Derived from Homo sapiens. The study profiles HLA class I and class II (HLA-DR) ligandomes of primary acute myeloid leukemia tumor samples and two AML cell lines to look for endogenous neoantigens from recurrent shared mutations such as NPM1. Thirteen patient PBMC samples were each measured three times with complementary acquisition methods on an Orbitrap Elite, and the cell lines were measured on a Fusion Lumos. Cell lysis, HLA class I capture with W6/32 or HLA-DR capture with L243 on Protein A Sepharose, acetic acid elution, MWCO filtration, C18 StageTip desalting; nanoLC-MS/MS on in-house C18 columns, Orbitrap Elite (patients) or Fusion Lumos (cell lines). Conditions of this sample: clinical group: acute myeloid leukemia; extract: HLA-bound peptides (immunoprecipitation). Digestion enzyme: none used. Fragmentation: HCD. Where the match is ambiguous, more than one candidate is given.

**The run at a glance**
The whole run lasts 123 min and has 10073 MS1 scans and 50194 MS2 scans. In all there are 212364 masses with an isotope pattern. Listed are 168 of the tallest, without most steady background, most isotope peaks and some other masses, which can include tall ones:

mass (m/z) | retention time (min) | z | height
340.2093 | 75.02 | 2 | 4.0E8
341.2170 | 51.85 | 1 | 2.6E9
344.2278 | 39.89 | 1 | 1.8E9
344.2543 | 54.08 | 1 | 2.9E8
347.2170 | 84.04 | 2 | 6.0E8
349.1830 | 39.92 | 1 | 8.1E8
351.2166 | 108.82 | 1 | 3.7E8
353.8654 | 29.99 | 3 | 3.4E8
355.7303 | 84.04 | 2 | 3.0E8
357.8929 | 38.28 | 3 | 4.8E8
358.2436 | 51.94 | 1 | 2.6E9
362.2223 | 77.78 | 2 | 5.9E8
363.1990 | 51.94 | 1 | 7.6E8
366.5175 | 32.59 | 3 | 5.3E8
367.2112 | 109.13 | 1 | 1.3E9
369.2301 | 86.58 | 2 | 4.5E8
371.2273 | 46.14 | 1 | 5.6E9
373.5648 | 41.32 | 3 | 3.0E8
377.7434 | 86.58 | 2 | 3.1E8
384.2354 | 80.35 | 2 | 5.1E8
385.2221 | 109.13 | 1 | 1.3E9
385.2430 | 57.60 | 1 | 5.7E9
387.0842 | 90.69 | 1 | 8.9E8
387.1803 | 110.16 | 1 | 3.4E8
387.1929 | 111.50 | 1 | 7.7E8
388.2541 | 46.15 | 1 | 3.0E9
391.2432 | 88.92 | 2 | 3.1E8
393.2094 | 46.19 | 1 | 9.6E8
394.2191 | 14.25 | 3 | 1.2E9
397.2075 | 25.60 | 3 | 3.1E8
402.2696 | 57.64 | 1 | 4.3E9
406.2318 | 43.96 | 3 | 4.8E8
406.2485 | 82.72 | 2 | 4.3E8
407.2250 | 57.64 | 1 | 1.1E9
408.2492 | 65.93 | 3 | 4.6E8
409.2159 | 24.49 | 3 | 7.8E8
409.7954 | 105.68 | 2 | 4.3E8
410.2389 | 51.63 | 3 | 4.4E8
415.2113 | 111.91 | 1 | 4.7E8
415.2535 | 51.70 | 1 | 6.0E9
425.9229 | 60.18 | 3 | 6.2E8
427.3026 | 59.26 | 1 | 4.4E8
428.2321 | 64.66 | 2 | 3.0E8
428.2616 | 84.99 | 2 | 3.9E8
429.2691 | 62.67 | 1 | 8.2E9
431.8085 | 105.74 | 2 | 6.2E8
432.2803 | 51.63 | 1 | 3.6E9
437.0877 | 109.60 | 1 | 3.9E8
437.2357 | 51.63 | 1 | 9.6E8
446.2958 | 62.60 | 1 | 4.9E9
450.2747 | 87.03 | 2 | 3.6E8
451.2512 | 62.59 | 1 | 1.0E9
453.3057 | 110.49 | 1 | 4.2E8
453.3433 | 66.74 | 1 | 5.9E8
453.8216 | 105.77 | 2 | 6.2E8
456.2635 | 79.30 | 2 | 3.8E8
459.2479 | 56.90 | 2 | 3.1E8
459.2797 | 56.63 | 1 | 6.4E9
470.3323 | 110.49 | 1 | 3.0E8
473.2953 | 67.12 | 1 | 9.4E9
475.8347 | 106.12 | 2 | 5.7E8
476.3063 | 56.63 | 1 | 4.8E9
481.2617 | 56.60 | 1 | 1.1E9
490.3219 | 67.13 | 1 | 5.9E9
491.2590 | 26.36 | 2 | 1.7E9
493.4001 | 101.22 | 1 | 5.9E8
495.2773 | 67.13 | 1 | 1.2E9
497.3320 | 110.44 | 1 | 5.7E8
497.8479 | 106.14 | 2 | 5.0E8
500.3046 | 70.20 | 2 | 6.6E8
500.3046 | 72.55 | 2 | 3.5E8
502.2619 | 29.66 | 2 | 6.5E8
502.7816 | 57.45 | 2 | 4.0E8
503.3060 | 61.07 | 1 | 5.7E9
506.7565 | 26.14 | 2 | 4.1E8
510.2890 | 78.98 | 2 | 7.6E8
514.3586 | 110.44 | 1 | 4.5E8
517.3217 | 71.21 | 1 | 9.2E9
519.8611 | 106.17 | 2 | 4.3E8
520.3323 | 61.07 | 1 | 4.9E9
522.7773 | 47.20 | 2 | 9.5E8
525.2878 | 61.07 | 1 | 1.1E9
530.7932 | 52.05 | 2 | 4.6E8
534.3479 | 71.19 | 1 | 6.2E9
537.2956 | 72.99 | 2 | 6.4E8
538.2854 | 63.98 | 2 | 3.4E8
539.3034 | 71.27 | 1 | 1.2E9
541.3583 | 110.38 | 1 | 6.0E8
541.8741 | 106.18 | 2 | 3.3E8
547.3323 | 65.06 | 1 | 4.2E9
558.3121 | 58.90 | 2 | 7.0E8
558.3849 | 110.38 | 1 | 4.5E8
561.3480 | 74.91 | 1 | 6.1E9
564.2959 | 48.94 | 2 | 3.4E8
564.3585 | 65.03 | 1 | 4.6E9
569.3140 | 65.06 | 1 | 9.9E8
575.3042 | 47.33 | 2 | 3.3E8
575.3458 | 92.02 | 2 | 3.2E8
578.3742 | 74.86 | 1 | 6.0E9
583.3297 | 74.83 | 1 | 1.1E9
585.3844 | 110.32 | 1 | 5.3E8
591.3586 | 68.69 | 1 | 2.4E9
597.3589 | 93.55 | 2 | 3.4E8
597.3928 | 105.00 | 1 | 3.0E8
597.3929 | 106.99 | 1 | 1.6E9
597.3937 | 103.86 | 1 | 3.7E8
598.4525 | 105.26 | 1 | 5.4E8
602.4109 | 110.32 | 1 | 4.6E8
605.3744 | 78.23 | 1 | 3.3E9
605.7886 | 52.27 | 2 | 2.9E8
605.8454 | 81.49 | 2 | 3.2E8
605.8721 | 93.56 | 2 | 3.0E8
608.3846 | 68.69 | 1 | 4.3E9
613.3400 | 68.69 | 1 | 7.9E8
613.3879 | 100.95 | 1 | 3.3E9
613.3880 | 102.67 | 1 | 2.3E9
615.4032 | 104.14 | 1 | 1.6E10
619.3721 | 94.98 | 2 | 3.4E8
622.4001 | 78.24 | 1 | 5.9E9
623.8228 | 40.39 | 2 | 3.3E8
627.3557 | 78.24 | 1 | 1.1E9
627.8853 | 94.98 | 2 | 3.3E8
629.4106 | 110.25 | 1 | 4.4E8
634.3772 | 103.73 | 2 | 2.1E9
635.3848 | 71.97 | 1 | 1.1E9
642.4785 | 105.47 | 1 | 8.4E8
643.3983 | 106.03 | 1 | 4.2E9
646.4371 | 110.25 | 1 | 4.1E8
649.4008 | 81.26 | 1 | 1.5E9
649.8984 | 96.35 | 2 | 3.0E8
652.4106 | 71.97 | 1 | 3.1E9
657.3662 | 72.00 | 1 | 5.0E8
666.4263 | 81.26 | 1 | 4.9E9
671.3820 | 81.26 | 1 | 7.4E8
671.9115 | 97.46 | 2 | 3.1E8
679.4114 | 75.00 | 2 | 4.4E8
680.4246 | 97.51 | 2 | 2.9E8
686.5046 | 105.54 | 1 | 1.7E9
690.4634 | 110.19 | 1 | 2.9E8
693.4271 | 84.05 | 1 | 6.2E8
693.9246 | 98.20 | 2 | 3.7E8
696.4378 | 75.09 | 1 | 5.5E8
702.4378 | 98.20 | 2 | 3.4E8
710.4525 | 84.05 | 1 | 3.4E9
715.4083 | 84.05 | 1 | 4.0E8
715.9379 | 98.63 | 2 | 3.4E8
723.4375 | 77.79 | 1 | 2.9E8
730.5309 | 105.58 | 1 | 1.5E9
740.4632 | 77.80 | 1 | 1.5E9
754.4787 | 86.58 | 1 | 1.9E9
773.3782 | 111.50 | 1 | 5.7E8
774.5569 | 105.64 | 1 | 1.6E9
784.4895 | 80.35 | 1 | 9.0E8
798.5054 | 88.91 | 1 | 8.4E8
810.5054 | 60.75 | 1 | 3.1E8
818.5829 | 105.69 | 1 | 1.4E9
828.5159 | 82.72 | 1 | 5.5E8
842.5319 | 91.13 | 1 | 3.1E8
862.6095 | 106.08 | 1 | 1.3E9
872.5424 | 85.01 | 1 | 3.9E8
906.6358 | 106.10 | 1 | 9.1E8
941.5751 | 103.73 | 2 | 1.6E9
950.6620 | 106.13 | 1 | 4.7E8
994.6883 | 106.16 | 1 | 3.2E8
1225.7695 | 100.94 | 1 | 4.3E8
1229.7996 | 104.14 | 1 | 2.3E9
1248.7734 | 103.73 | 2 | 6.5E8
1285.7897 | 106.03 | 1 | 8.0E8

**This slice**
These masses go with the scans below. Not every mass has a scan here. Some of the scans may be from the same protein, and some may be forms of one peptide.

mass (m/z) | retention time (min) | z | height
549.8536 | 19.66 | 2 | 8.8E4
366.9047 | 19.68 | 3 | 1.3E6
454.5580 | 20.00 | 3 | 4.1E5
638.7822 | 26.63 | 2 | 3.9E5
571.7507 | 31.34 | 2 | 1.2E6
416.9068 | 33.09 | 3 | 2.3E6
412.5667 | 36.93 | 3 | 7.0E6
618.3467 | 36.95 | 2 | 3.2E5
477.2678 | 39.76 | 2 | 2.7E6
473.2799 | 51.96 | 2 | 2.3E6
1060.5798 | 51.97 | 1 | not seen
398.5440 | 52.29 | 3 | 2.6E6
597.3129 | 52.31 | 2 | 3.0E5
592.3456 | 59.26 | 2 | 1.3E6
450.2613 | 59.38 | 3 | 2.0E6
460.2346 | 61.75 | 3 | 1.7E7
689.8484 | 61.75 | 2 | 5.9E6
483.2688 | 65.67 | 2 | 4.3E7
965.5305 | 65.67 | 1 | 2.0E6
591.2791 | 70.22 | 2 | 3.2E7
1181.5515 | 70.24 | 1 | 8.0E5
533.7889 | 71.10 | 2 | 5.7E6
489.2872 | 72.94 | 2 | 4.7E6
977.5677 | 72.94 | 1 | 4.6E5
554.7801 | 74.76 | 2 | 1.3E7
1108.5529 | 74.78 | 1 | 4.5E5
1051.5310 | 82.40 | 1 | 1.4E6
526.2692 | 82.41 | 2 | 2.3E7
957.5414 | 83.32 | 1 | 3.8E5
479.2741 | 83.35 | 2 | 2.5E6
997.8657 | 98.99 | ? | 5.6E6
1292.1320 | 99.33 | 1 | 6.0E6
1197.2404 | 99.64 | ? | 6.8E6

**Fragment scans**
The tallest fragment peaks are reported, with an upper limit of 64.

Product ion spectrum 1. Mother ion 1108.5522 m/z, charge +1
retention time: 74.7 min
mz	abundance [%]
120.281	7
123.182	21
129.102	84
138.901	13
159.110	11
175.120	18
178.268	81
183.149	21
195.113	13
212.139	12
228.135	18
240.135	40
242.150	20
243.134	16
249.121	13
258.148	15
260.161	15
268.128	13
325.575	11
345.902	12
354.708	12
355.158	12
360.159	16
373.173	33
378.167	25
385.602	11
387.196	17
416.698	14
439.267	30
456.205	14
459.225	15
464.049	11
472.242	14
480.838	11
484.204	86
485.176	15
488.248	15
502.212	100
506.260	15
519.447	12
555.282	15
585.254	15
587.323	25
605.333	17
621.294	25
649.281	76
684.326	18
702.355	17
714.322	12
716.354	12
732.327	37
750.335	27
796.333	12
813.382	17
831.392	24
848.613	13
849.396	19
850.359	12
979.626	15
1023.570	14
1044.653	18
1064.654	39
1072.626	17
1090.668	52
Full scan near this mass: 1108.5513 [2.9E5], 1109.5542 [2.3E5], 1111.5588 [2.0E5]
Peptide: DEKEFTVQI, 0.98
Protein: Chromodomain-helicase-DNA-binding protein 8 (CHD8, Q9HCK8)
Assigned peaks: 242.15 [y2-H2O]; 260.16 [y2]; 373.17 [b3]; 378.17 [internal-EFT]; 484.20 [b4-H2O]; 502.21 [b4]; 506.26 [internal-KEFT]; 649.28 [b5]; 732.33 [b6-H2O]; 750.34 [b6]; 831.39 [b7-H2O]; 849.40 [b7]

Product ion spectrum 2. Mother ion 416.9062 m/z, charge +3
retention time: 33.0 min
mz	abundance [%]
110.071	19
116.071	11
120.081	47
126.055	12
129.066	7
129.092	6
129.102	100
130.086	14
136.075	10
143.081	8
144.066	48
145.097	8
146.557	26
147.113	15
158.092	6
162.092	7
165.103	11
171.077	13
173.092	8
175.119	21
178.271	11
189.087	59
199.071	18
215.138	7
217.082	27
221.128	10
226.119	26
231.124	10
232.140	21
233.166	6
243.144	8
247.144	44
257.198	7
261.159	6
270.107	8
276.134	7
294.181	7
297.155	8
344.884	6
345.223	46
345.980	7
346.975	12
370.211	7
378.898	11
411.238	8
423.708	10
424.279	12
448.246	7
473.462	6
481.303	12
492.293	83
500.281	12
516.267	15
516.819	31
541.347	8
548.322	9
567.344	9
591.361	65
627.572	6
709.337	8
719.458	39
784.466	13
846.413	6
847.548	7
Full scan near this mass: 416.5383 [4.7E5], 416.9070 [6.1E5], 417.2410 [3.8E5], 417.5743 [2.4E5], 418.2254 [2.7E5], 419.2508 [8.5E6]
Peptide: DTANKKVFLGR, 0.99
Protein: Asparagine synthetase [glutamine-hydrolyzing] (ASNS, P08243)
Assigned peaks: 120.08 [immonium F]; 145.10 [internal-TA-CO]; 158.09 [y1-NH3]; 173.09 [internal-TA]; 175.12 [y1]; 189.09 [a2]; 199.07 [b2-H2O]; 217.08 [b2]; 232.14 [y2]; 233.17 [internal-FL-CO]; 243.14 [internal-NK]; 247.14 [internal-VF]; 257.20 [internal-KK]; 261.16 [internal-FL]; 270.11 [b3-H2O]; 344.88 [y9+++]; 345.22 [y3]; 370.21 [b7-H2O++]; 424.28 [y7++]; 481.30 [y8++]; 492.29 [y4]; 500.28 [b9-H2O++]; 516.82 [y9++]; 567.34 [y10++]; 591.36 [y5]; 719.46 [y6]; 847.55 [y7]

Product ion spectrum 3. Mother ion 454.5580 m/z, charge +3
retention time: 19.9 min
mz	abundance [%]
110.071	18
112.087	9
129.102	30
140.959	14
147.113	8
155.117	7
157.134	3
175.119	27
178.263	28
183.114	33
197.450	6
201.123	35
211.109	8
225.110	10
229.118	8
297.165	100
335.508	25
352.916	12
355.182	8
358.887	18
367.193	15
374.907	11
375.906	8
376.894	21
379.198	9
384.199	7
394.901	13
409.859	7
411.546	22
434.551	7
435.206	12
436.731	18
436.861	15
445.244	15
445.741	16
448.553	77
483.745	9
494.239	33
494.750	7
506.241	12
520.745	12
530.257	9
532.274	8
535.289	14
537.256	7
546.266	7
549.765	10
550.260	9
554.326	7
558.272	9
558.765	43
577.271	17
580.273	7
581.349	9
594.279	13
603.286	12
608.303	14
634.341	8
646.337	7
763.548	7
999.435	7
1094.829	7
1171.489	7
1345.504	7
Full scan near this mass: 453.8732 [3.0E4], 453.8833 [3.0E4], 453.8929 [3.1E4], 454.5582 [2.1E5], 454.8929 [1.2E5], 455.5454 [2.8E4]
Peptide: EVEDRRAAMER, 0.99
Protein: Protein Spindly (SPDL1, Q96EA4)
Assigned peaks: 112.09 [immonium R-NH3]; 175.12 [y1]; 201.12 [a2]; 211.11 [b2-H2O]; 229.12 [b2]; 335.51 [y8+++]; 367.19 [y6++]; 384.20 [b6-H2O++]; 411.55 [y10+++]; 435.21 [y3]; 436.73 [y7-NH3++]; 445.24 [y7++]; 448.55 [prec-H2O+++]; 494.24 [y8-NH3++]; 506.24 [y4]; 520.75 [b9-H2O++]; 558.27 [y9-H2O++]; 558.77 [y9-NH3++]; 577.27 [y5]; 594.28 [b10++]; 608.30 [y10-NH3++]

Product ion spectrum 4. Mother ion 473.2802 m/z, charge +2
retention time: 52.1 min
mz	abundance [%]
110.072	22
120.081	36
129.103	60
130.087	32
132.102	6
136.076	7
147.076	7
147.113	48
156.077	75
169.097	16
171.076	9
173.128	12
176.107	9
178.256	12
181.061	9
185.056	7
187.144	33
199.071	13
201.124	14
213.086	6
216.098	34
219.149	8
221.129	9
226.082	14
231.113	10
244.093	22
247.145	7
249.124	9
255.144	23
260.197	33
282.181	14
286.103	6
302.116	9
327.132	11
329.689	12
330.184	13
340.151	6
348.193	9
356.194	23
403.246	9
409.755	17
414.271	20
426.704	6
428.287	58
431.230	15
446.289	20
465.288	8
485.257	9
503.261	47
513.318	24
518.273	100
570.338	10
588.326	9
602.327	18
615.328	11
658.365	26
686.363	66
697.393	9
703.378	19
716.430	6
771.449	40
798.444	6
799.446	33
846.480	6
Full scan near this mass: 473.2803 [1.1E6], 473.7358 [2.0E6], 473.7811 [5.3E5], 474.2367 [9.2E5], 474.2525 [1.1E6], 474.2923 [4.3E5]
Peptide: VFRDPALK, 0.99
Protein: Large ribosomal subunit protein eL27 (RPL27, P61353)
Assigned peaks: 120.08 [immonium F]; 129.10 [y1-H2O]; 130.09 [y1-NH3]; 147.11 [y1]; 219.15 [a2]; 247.15 [b2]; 260.20 [y2]; 282.18 [internal-PAL]; 403.25 [b3]; 428.29 [y4]; 518.27 [b4]; 615.33 [b5]; 658.37 [a6]; 686.36 [b6]; 771.45 [a7]; 799.45 [b7]; 846.48 [y7]

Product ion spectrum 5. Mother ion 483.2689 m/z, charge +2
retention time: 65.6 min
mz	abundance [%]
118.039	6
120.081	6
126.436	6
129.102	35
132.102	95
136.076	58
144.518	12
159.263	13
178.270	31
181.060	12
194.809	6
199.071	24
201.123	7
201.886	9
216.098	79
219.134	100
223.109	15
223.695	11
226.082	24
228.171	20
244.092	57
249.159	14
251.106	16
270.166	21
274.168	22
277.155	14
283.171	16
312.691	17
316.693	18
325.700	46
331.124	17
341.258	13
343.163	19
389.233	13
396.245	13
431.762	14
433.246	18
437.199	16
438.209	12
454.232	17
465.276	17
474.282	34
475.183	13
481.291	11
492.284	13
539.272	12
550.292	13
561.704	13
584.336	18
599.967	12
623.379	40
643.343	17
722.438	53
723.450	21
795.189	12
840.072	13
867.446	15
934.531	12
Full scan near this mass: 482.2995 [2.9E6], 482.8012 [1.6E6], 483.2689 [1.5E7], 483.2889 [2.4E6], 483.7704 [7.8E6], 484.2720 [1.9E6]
Peptide: NEVKIYSL, 0.98
Protein: Nucleolar protein 10 (NOL10, Q9BSC4)
Assigned peaks: 132.10 [y1]; 136.08 [immonium Y]; 201.12 [y2-H2O]; 216.10 [a2]; 219.13 [y2]; 226.08 [b2-H2O]; 228.17 [internal-VK]; 244.09 [b2]; 249.16 [internal-IY-CO]; 277.16 [internal-IY]; 343.16 [b3]; 454.23 [b4-NH3]; 492.28 [internal-KIYS]; 584.34 [b5]; 623.38 [y5]; 722.44 [y6]

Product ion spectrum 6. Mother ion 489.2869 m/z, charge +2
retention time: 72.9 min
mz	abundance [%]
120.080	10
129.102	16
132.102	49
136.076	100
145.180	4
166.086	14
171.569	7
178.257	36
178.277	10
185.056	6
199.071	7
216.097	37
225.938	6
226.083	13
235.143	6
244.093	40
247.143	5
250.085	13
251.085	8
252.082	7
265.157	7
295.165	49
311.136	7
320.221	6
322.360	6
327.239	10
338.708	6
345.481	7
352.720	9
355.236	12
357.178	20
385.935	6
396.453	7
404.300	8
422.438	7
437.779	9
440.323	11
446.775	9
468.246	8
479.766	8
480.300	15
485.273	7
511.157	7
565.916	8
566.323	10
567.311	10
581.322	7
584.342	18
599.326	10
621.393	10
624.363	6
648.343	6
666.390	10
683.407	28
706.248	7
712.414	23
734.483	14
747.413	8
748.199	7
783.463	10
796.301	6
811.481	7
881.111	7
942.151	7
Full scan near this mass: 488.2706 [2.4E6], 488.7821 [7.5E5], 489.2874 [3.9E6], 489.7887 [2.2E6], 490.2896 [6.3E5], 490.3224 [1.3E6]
Peptide: NEIKVVYL, 0.99
Protein: Large ribosomal subunit protein uL11 (RPL12, P30050)
Assigned peaks: 132.10 [y1]; 136.08 [immonium Y]; 216.10 [a2]; 226.08 [b2-H2O]; 244.09 [b2]; 295.17 [y2]; 327.24 [internal-KVV]; 357.18 [b3]; 440.32 [internal-IKVV]; 468.25 [b4-NH3]; 485.27 [b4]; 566.32 [b5-H2O]; 567.31 [b5-NH3]; 584.34 [b5]; 621.39 [y5]; 666.39 [b6-NH3]; 683.41 [b6]; 734.48 [y6]

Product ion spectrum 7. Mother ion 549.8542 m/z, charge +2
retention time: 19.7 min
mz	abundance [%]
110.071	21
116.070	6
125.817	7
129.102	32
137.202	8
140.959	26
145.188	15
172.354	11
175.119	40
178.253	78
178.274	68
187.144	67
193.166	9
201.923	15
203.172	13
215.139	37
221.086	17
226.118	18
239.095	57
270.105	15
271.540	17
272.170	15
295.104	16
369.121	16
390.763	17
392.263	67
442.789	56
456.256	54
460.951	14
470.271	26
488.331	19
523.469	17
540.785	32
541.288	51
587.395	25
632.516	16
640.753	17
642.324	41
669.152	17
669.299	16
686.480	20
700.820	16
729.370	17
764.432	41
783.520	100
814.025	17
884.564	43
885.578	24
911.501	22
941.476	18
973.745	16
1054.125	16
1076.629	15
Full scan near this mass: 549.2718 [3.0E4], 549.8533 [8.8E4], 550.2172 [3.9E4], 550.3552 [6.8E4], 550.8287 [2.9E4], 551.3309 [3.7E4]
Peptide: TITPVVGKKR, 0.99
Protein: Chromodomain-helicase-DNA-binding protein 8 (CHD8, Q9HCK8)
Assigned peaks: 175.12 [y1]; 187.14 [a2]; 215.14 [b2]; 392.26 [y7++]; 442.79 [y8++]; 488.33 [y4]; 587.40 [y5]; 783.52 [y7]; 884.56 [y8]

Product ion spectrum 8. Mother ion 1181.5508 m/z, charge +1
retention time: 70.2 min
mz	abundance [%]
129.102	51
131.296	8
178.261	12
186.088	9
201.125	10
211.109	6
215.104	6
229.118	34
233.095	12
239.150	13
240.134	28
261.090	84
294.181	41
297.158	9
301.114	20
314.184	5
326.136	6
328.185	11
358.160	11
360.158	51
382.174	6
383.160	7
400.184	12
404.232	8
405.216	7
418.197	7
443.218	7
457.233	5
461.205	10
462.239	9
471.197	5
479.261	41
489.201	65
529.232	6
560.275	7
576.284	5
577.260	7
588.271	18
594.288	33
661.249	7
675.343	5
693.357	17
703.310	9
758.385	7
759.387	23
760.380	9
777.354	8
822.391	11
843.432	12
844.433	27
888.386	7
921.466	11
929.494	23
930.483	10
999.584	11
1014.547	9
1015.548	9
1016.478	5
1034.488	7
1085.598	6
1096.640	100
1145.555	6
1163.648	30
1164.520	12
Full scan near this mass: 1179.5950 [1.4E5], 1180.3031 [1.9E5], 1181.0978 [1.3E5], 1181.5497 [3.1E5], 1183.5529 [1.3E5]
Peptide: MEVEVDGQKF, 0.99
Protein: Interleukin enhancer-binding factor 3 (ILF3, Q12906) (or a close relative)
Assigned peaks: 186.09 [internal-GQ]; 201.13 [internal-EV-CO]; 211.11 [internal-EV-H2O]; 215.10 [internal-VD]; 229.12 [internal-EV]; 233.10 [a2]; 261.09 [b2]; 294.18 [y2]; 301.11 [internal-DGQ]; 314.18 [internal-GQK]; 328.19 [internal-VEV]; 358.16 [internal-EVE]; 360.16 [b3]; 400.18 [internal-VDGQ]; 404.23 [y3-H2O]; 461.21 [a4]; 479.26 [y4]; 489.20 [b4]; 560.28 [a5]; 577.26 [y5-NH3]; 588.27 [b5]; 594.29 [y5]; 675.34 [y6-H2O]; 693.36 [y6]; 822.39 [y7]; 921.47 [y8]; 1016.48 [b9]; 1164.52 [prec-NH3]

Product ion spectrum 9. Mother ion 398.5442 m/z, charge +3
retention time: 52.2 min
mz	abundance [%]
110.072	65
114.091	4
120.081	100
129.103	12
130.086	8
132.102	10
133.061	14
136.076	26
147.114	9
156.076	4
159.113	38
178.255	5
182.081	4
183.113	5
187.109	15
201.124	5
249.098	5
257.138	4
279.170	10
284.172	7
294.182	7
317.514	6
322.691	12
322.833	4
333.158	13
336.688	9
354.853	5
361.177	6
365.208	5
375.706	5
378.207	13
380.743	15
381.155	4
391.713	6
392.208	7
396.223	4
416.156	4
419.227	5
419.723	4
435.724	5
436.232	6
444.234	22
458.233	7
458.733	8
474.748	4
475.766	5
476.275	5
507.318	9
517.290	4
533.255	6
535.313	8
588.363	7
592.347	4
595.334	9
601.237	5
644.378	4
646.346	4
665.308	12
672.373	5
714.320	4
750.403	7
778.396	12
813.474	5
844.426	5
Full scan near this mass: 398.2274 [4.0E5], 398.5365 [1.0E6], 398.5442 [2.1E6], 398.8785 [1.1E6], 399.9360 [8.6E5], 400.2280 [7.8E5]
Peptide: DQHQRIHFL, 0.99
Protein: Zinc finger protein 789 (ZNF789, Q5FWF6)
Assigned peaks: 110.07 [immonium H]; 114.09 [y1-H2O]; 120.08 [immonium F]; 132.10 [y1]; 279.17 [y2]; 317.51 [y7+++]; 333.16 [b5++]; 381.16 [b3]; 458.23 [b7++]; 458.73 [b7++ 13C]; 475.77 [y7++]; 535.31 [internal-HQRI]; 665.31 [b5]; 750.40 [a6]; 778.40 [b6]; 813.47 [y6]

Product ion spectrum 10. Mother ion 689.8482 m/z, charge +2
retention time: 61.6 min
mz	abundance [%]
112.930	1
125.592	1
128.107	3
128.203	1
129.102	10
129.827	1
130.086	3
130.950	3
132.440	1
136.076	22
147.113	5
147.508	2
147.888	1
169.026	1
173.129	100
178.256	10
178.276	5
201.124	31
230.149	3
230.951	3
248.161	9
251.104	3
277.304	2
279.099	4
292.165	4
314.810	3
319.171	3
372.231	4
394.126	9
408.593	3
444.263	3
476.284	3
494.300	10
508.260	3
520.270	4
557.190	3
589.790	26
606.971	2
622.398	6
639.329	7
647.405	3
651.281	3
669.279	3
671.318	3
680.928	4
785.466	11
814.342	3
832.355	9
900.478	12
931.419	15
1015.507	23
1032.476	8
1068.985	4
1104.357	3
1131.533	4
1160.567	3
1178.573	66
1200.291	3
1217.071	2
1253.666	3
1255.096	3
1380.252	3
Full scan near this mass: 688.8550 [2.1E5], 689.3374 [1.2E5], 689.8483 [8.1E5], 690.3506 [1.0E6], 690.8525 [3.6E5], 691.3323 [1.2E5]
Peptide: TVYDDYKFVTK, 0.99
Protein: Nucleolar protein 10 (NOL10, Q9BSC4)
Assigned peaks: 129.10 [y1-H2O]; 130.09 [y1-NH3]; 136.08 [immonium Y]; 147.11 [y1]; 173.13 [a2]; 201.12 [b2]; 230.15 [y2-H2O]; 248.16 [y2]; 251.10 [internal-YD-CO]; 279.10 [internal-YD]; 292.17 [internal-YK]; 394.13 [internal-YDD]; 476.28 [y4-H2O]; 494.30 [y4]; 508.26 [y8++]; 557.19 [internal-YDDY]; 589.79 [y9++]; 622.40 [y5]; 639.33 [y10++]; 785.47 [y6]; 900.48 [y7]; 1015.51 [y8]; 1032.48 [b8]; 1131.53 [b9]; 1160.57 [y9-H2O]; 1178.57 [y9]

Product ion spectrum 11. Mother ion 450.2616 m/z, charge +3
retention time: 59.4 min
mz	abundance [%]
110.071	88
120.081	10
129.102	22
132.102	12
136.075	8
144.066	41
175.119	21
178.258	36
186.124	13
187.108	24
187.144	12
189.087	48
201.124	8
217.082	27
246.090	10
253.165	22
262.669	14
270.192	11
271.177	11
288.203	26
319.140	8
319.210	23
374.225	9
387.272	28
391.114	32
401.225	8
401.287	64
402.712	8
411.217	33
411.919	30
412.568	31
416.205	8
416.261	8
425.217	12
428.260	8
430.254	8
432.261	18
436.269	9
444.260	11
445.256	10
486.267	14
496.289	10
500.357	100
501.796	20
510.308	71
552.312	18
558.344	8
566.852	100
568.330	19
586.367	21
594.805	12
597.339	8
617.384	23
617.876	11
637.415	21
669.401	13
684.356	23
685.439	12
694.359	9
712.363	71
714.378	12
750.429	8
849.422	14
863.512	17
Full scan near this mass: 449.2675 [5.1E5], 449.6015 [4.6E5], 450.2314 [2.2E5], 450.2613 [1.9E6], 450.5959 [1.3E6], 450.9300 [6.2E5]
Peptide: DTIRPEHVLRL, 0.99
Protein: Protein unc-119 homolog B (UNC119B, A6NIH7)
Assigned peaks: 110.07 [immonium H]; 132.10 [y1]; 189.09 [a2]; 217.08 [b2]; 270.19 [y2-H2O]; 271.18 [y2-NH3]; 288.20 [y2]; 319.21 [y5++]; 401.29 [y3]; 411.92 [y10+++]; 416.21 [b7-H2O++]; 425.22 [b7++]; 432.26 [y7++]; 444.26 [prec-H2O+++]; 486.27 [b4]; 496.29 [internal-IRPE]; 500.36 [y4]; 501.80 [y8-NH3++]; 510.31 [y8++]; 558.34 [y9-NH3++]; 566.85 [y9++]; 637.42 [y5]; 694.36 [b6-H2O]; 712.36 [b6]; 849.42 [b7]; 863.51 [y7]

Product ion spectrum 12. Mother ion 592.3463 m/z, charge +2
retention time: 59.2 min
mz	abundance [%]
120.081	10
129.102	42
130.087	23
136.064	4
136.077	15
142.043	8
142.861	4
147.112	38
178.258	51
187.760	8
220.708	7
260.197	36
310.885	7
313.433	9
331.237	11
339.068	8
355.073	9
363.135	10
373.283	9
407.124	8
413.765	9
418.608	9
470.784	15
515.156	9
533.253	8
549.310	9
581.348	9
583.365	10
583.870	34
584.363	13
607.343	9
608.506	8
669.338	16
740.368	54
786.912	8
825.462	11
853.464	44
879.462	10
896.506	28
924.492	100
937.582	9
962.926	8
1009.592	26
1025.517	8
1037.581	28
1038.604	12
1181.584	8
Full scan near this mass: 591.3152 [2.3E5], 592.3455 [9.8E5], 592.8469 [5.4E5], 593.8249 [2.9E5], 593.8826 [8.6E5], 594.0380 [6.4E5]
Peptide: RVYSYALALK, 0.95
Protein: ADP-sugar pyrophosphatase (NUDT5, Q9UKK9)
Assigned peaks: 129.10 [y1-H2O]; 130.09 [y1-NH3]; 136.08 [immonium Y]; 147.11 [y1]; 260.20 [y2]; 331.24 [y3]; 669.34 [b5]; 740.37 [b6]; 825.46 [a7]; 853.46 [b7]; 896.51 [a8]; 924.49 [b8]; 1037.58 [b9]

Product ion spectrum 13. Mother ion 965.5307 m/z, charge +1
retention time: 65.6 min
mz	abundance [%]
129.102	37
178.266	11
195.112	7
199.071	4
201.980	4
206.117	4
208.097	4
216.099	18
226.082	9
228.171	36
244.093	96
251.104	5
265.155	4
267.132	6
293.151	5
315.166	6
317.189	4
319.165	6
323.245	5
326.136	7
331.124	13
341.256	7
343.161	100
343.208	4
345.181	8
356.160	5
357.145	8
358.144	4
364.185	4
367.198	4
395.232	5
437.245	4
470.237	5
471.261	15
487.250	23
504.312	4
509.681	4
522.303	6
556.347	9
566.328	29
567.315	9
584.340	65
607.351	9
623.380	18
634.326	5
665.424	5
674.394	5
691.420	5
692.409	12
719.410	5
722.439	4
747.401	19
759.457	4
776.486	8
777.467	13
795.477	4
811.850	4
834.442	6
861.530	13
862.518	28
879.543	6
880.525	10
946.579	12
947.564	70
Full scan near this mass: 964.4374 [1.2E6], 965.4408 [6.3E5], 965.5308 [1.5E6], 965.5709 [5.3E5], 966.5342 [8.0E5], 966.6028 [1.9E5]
The same neutral mass as scan 5, at another charge and at about the same time. Shared peaks include that scan's b2, b3, b5, y5 and y6.
Peptide: NEVKIYSL, 0.99
Protein: Nucleolar protein 10 (NOL10, Q9BSC4)
Assigned peaks: 216.10 [a2]; 228.17 [internal-VK]; 244.09 [b2]; 251.10 [internal-YS]; 315.17 [a3]; 341.26 [internal-VKI]; 343.16 [b3]; 364.19 [y3-H2O]; 471.26 [b4]; 556.35 [a5]; 566.33 [b5-H2O]; 567.32 [b5-NH3]; 584.34 [b5]; 623.38 [y5]; 719.41 [a6]; 722.44 [y6]; 747.40 [b6]; 834.44 [b7]

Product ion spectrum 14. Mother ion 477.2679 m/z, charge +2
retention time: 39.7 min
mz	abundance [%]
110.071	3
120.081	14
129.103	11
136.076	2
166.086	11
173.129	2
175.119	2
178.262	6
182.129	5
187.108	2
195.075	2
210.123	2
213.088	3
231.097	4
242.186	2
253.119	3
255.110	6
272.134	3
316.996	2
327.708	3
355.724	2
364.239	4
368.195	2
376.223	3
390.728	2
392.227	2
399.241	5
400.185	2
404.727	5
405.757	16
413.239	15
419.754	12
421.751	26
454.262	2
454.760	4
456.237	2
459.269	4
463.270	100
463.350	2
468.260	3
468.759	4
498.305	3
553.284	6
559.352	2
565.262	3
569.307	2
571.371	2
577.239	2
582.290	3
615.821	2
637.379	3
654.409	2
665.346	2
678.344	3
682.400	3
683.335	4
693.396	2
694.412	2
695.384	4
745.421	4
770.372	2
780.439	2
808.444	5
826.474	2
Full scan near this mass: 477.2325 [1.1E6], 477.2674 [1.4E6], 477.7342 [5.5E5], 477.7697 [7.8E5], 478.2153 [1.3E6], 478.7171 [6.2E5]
Peptide: RDILSHGR, 0.90
Protein: Chromodomain-helicase-DNA-binding protein 8 (CHD8, Q9HCK8)
Assigned peaks: 110.07 [immonium H]; 175.12 [y1]; 255.11 [b2-NH3]; 272.13 [b2]; 368.20 [b3-NH3]; 456.24 [y4]; 468.26 [prec-H2O++]; 468.76 [prec-NH3++]; 498.31 [b4]; 569.31 [y5]; 682.40 [y6]

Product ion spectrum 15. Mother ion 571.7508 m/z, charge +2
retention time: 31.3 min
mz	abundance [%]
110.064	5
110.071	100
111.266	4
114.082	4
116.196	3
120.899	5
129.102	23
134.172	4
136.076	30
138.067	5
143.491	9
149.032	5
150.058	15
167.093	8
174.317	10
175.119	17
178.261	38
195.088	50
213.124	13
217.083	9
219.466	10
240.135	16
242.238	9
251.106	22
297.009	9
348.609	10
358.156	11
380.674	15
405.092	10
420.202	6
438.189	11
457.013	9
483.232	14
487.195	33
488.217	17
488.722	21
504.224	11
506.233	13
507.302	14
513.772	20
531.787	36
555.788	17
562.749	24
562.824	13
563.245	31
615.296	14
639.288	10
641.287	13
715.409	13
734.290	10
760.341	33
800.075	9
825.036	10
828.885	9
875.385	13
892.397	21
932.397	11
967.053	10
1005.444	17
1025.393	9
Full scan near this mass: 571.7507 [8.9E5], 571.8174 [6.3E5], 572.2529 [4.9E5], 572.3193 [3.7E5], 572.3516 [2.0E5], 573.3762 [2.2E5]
Peptide: HGYEKYNTM, 0.99
Protein: Chromodomain-helicase-DNA-binding protein 8 (CHD8, Q9HCK8)
Assigned peaks: 110.07 [immonium H]; 136.08 [immonium Y]; 150.06 [y1]; 167.09 [a2]; 195.09 [b2]; 251.11 [y2]; 358.16 [b3]; 380.67 [b6-H2O++]; 438.19 [b7-NH3++]; 487.20 [b4]; 488.22 [b8-H2O++]; 488.72 [b8-H2O++ 13C]; 562.75 [prec-H2O++]; 563.25 [prec-NH3++]; 615.30 [b5]; 639.29 [y5-NH3]; 760.34 [b6-H2O]; 875.39 [b7-NH3]; 892.40 [b7]; 1005.44 [y8]

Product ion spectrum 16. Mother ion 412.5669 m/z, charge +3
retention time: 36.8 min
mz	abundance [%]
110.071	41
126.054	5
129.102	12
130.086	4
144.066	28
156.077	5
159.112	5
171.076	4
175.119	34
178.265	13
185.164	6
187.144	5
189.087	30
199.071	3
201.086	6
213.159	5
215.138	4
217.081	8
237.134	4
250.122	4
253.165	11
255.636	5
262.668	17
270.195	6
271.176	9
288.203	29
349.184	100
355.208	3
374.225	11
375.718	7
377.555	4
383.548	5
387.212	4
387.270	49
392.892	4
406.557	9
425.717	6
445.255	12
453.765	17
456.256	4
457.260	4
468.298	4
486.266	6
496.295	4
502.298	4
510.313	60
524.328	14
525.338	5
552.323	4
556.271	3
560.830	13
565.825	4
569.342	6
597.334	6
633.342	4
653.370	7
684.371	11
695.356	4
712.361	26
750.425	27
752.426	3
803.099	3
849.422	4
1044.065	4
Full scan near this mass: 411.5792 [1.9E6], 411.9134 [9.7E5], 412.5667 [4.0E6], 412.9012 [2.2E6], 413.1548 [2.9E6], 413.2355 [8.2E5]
Compared with scan 11, this peptide measures about 113.08 Da lighter. The peaks in common include scan 11's b2, b4, b6 and b7. Shifted by that mass, divided by the ion's charge: scan 11's y2 to 175.12 (y1 here), y3 to 288.20 (y2 here), y4 to 387.27 (y3 here), y5 to 524.33 (y4 here), y5++ to 262.67 (y4++ here).
Peptide: DTIRPEHVLR, 0.99
Protein: Protein unc-119 homolog B (UNC119B, A6NIH7)
Assigned peaks: 110.07 [immonium H]; 175.12 [y1]; 185.16 [internal-VL-CO]; 187.14 [internal-TI-CO]; 189.09 [a2]; 199.07 [b2-H2O]; 213.16 [internal-VL]; 215.14 [internal-TI]; 217.08 [b2]; 237.13 [internal-HV]; 262.67 [y4++]; 271.18 [y2-NH3]; 288.20 [y2]; 374.23 [y9+++]; 375.72 [y6++]; 387.27 [y3]; 406.56 [prec-H2O+++]; 445.26 [y7-NH3++]; 453.77 [y7++]; 486.27 [b4]; 510.31 [y8++]; 524.33 [y4]; 552.32 [y9-NH3++]; 560.83 [y9++]; 653.37 [y5]; 684.37 [a6]; 712.36 [b6]; 750.43 [y6]; 849.42 [b7]

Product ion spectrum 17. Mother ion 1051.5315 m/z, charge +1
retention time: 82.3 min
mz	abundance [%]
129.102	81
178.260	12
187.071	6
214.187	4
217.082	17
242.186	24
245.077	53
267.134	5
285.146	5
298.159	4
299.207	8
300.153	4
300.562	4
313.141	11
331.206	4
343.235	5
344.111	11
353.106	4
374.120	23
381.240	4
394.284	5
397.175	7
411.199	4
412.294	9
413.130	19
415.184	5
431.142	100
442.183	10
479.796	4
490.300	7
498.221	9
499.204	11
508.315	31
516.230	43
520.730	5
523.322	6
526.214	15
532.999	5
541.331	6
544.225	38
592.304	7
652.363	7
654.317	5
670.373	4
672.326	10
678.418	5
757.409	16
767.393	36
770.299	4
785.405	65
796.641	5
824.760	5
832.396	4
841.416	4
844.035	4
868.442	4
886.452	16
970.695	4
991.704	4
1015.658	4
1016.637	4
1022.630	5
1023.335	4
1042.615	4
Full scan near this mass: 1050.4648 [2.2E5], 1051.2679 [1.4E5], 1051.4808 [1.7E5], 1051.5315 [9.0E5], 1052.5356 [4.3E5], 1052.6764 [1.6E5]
Peptide: DEEGLKLTF, 0.99
Protein: Chromodomain-helicase-DNA-binding protein 8 (CHD8, Q9HCK8)
Assigned peaks: 187.07 [internal-EG]; 217.08 [a2]; 242.19 [internal-LK]; 245.08 [b2]; 267.13 [y2]; 299.21 [internal-GLK]; 343.24 [internal-KLT]; 374.12 [b3]; 412.29 [internal-GLKL]; 413.13 [b4-H2O]; 431.14 [b4]; 490.30 [y4-H2O]; 508.32 [y4]; 516.23 [a5]; 526.21 [b5-H2O]; 544.23 [b5]; 672.33 [b6]; 678.42 [y6]; 757.41 [a7]; 767.39 [b7-H2O]; 785.41 [b7]; 868.44 [b8-H2O]; 886.45 [b8]

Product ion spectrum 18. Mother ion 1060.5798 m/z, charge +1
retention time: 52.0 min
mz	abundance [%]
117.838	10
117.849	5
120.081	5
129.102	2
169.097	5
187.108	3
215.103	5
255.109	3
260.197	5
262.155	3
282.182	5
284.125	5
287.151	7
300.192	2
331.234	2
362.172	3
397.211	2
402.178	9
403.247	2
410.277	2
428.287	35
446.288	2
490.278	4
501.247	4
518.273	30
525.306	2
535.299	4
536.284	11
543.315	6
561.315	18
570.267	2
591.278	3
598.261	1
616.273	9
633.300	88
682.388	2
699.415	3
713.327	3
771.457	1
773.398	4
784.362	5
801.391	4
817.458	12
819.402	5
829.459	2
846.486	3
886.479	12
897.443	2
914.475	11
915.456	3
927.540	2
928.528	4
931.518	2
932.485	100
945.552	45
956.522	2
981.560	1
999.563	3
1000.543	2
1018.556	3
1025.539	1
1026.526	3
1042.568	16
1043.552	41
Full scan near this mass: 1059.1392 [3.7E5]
Relative to scan 4, the neutral mass is about 115.03 Da heavier. Shared peaks include that scan's y2, y4 and y7. Shifted by that mass: scan 4's b2 to 362.17 (b3 here), b3 to 518.27 (b4 here), b4 to 633.30 (b5 here), b6 to 801.39 (b7 here), b7 to 914.48 (b8 here).
Peptide: DVFRDPALK, 0.99
Protein: Large ribosomal subunit protein eL27 (RPL27, P61353)
Assigned peaks: 120.08 [immonium F]; 129.10 [y1-H2O]; 169.10 [internal-PA]; 187.11 [a2]; 215.10 [b2]; 260.20 [y2]; 282.18 [internal-PAL]; 284.13 [internal-DPA]; 331.23 [y3]; 362.17 [b3]; 397.21 [internal-DPAL]; 403.25 [internal-VFR]; 410.28 [y4-H2O]; 428.29 [y4]; 490.28 [a4]; 501.25 [b4-NH3]; 518.27 [b4]; 525.31 [y5-H2O]; 543.32 [y5]; 616.27 [b5-NH3]; 633.30 [b5]; 682.39 [y6-NH3]; 699.42 [y6]; 713.33 [b6-NH3]; 773.40 [a7]; 784.36 [b7-NH3]; 801.39 [b7]; 829.46 [y7-NH3]; 846.49 [y7]; 886.48 [a8]; 897.44 [b8-NH3]; 914.48 [b8]; 927.54 [y8-H2O]; 928.53 [y8-NH3]; 945.55 [y8]; 1042.57 [prec-H2O]; 1043.55 [prec-NH3]

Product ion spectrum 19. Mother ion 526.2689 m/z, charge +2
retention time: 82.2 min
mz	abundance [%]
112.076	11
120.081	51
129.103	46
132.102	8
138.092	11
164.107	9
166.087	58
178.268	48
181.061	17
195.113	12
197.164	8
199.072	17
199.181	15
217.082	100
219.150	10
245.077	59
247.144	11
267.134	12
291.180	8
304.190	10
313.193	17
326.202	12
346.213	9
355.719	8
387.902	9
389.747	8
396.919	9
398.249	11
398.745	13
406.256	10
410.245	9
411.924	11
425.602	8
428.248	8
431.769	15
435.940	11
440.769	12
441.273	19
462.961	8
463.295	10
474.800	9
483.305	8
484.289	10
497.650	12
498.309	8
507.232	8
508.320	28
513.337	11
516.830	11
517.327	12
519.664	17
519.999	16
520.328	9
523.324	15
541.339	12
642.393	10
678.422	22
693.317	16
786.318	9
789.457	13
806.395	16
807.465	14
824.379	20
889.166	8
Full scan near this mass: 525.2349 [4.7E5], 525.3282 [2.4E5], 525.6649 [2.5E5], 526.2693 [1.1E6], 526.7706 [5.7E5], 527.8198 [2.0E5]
Same neutral mass as scan 17, at another charge and at about the same time. Recurring here: scan 17's b2, y2, y4 and y6.
Peptide: DEEGLKLTF, 0.99
Protein: Chromodomain-helicase-DNA-binding protein 8 (CHD8, Q9HCK8)
Assigned peaks: 120.08 [immonium F]; 166.09 [y1]; 217.08 [a2]; 245.08 [b2]; 267.13 [y2]; 508.32 [y4]; 678.42 [y6]; 789.46 [y7-H2O]; 807.47 [y7]

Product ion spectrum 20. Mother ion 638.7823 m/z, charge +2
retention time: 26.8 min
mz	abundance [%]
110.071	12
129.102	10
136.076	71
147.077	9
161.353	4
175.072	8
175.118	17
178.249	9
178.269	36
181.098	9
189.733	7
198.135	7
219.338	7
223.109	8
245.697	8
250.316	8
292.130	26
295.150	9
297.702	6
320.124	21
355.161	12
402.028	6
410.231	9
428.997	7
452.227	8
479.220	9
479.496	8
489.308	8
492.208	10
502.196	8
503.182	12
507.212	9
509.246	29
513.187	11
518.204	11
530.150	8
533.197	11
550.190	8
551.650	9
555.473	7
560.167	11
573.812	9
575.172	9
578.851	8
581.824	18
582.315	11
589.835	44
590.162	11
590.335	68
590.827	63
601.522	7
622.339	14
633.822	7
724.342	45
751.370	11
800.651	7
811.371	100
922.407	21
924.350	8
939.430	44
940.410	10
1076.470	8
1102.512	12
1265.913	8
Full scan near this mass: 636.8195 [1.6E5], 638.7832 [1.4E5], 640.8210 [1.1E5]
Peptide: SSYQSSQGGYGR, 0.99
Protein: Interleukin enhancer-binding factor 3 (ILF3, Q12906)
Assigned peaks: 136.08 [immonium Y]; 147.08 [a2]; 175.07 [b2]; 175.12 [y1]; 320.12 [b3-H2O]; 452.23 [y4]; 509.25 [y5]; 724.34 [y7]; 811.37 [y8]; 922.41 [y9-NH3]; 939.43 [y9]

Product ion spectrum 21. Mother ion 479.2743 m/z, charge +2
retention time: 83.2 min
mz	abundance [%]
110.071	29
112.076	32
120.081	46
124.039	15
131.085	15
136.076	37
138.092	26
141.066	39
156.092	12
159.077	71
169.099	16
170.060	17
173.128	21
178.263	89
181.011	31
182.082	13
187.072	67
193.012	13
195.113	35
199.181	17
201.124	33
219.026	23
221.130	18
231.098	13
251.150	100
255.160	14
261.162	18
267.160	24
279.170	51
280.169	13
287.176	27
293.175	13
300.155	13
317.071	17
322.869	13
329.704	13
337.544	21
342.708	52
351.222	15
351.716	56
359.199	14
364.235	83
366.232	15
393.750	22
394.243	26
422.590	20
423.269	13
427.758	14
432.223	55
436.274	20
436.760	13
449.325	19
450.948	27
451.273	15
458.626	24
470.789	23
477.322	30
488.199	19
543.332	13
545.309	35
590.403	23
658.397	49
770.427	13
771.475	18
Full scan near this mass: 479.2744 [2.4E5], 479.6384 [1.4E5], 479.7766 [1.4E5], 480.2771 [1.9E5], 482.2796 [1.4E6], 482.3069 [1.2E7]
Peptide: GEIILHLY, 0.98
Protein: Asparagine synthetase [glutamine-hydrolyzing] (ASNS, P08243)
Assigned peaks: 110.07 [immonium H]; 136.08 [immonium Y]; 159.08 [a2]; 182.08 [y1]; 187.07 [b2]; 300.16 [b3]; 329.70 [y5++]; 364.24 [internal-ILH]; 432.22 [y3]; 477.32 [internal-IILH]; 545.31 [y4]; 658.40 [y5]; 771.48 [y6]

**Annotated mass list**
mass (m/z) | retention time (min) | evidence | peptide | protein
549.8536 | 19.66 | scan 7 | TITPVVGKKR | CHD8
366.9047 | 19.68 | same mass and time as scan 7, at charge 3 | TITPVVGKKR | CHD8
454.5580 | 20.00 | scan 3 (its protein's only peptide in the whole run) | EVEDRRAAMER | SPDL1 (rests on one peptide)
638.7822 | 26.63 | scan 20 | SSYQSSQGGYGR | ILF3
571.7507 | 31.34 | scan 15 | HGYEKYNTM | CHD8
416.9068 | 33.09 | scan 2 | DTANKKVFLGR | ASNS
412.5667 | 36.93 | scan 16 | DTIRPEHVLR | UNC119B
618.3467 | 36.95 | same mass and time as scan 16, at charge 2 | DTIRPEHVLR | UNC119B
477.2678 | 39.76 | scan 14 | RDILSHGR | CHD8
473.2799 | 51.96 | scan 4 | VFRDPALK | RPL27
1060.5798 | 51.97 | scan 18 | DVFRDPALK | RPL27
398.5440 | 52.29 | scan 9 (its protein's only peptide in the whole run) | DQHQRIHFL | ZNF789 (rests on one peptide)
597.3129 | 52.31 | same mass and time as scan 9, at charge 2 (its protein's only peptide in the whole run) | DQHQRIHFL | ZNF789 (rests on one peptide)
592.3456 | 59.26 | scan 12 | RVYSYALALK | NUDT5
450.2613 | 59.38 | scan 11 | DTIRPEHVLRL | UNC119B
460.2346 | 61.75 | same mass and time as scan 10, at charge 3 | TVYDDYKFVTK | NOL10
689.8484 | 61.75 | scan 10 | TVYDDYKFVTK | NOL10
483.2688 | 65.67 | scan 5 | NEVKIYSL | NOL10
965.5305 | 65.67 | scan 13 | NEVKIYSL | NOL10
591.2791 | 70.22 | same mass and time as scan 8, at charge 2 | MEVEVDGQKF | ILF3 (or a close relative)
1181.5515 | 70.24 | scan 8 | MEVEVDGQKF | ILF3 (or a close relative)
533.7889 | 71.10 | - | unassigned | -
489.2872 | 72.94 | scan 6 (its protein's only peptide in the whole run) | NEIKVVYL | RPL12 (rests on one peptide)
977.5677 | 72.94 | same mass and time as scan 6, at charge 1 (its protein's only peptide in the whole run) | NEIKVVYL | RPL12 (rests on one peptide)
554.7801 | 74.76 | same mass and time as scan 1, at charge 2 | DEKEFTVQI | CHD8
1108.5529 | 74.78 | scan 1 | DEKEFTVQI | CHD8
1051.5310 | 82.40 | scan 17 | DEEGLKLTF | CHD8
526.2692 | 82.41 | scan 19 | DEEGLKLTF | CHD8
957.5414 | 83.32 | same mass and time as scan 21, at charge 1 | GEIILHLY | ASNS
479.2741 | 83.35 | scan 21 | GEIILHLY | ASNS
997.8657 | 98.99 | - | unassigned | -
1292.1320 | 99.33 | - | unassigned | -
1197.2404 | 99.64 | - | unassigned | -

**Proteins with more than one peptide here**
- Scans 1, 7, 14, 15, 17 and 19: 5 peptides of Chromodomain-helicase-DNA-binding protein 8 (CHD8, Q9HCK8). These scans cover residues 535-544, 1462-1469, 1640-1648, 2247-2255 and 2257-2265 of its 2581 residues.
- Scans 2 and 21: 2 peptides of Asparagine synthetase [glutamine-hydrolyzing] (ASNS, P08243). These scans cover residues 98-105 and 127-137 of its 561 residues.
- Scans 4 and 18: 2 peptides of Large ribosomal subunit protein eL27 (RPL27, P61353). These scans cover residues 99-107 of its 136 residues.
- Scans 5, 10 and 13: 2 peptides of Nucleolar protein 10 (NOL10, Q9BSC4). These scans cover residues 7-14 and 368-378 of its 688 residues.
- Scans 8 and 20: 2 peptides of Interleukin enhancer-binding factor 3 (ILF3, Q12906). These scans cover residues 557-566 and 872-883 of its 894 residues. 1 of the peptides could also come from a close relative.
- Scans 11 and 16: 2 peptides of Protein unc-119 homolog B (UNC119B, A6NIH7). These scans cover residues 66-76 of its 251 residues.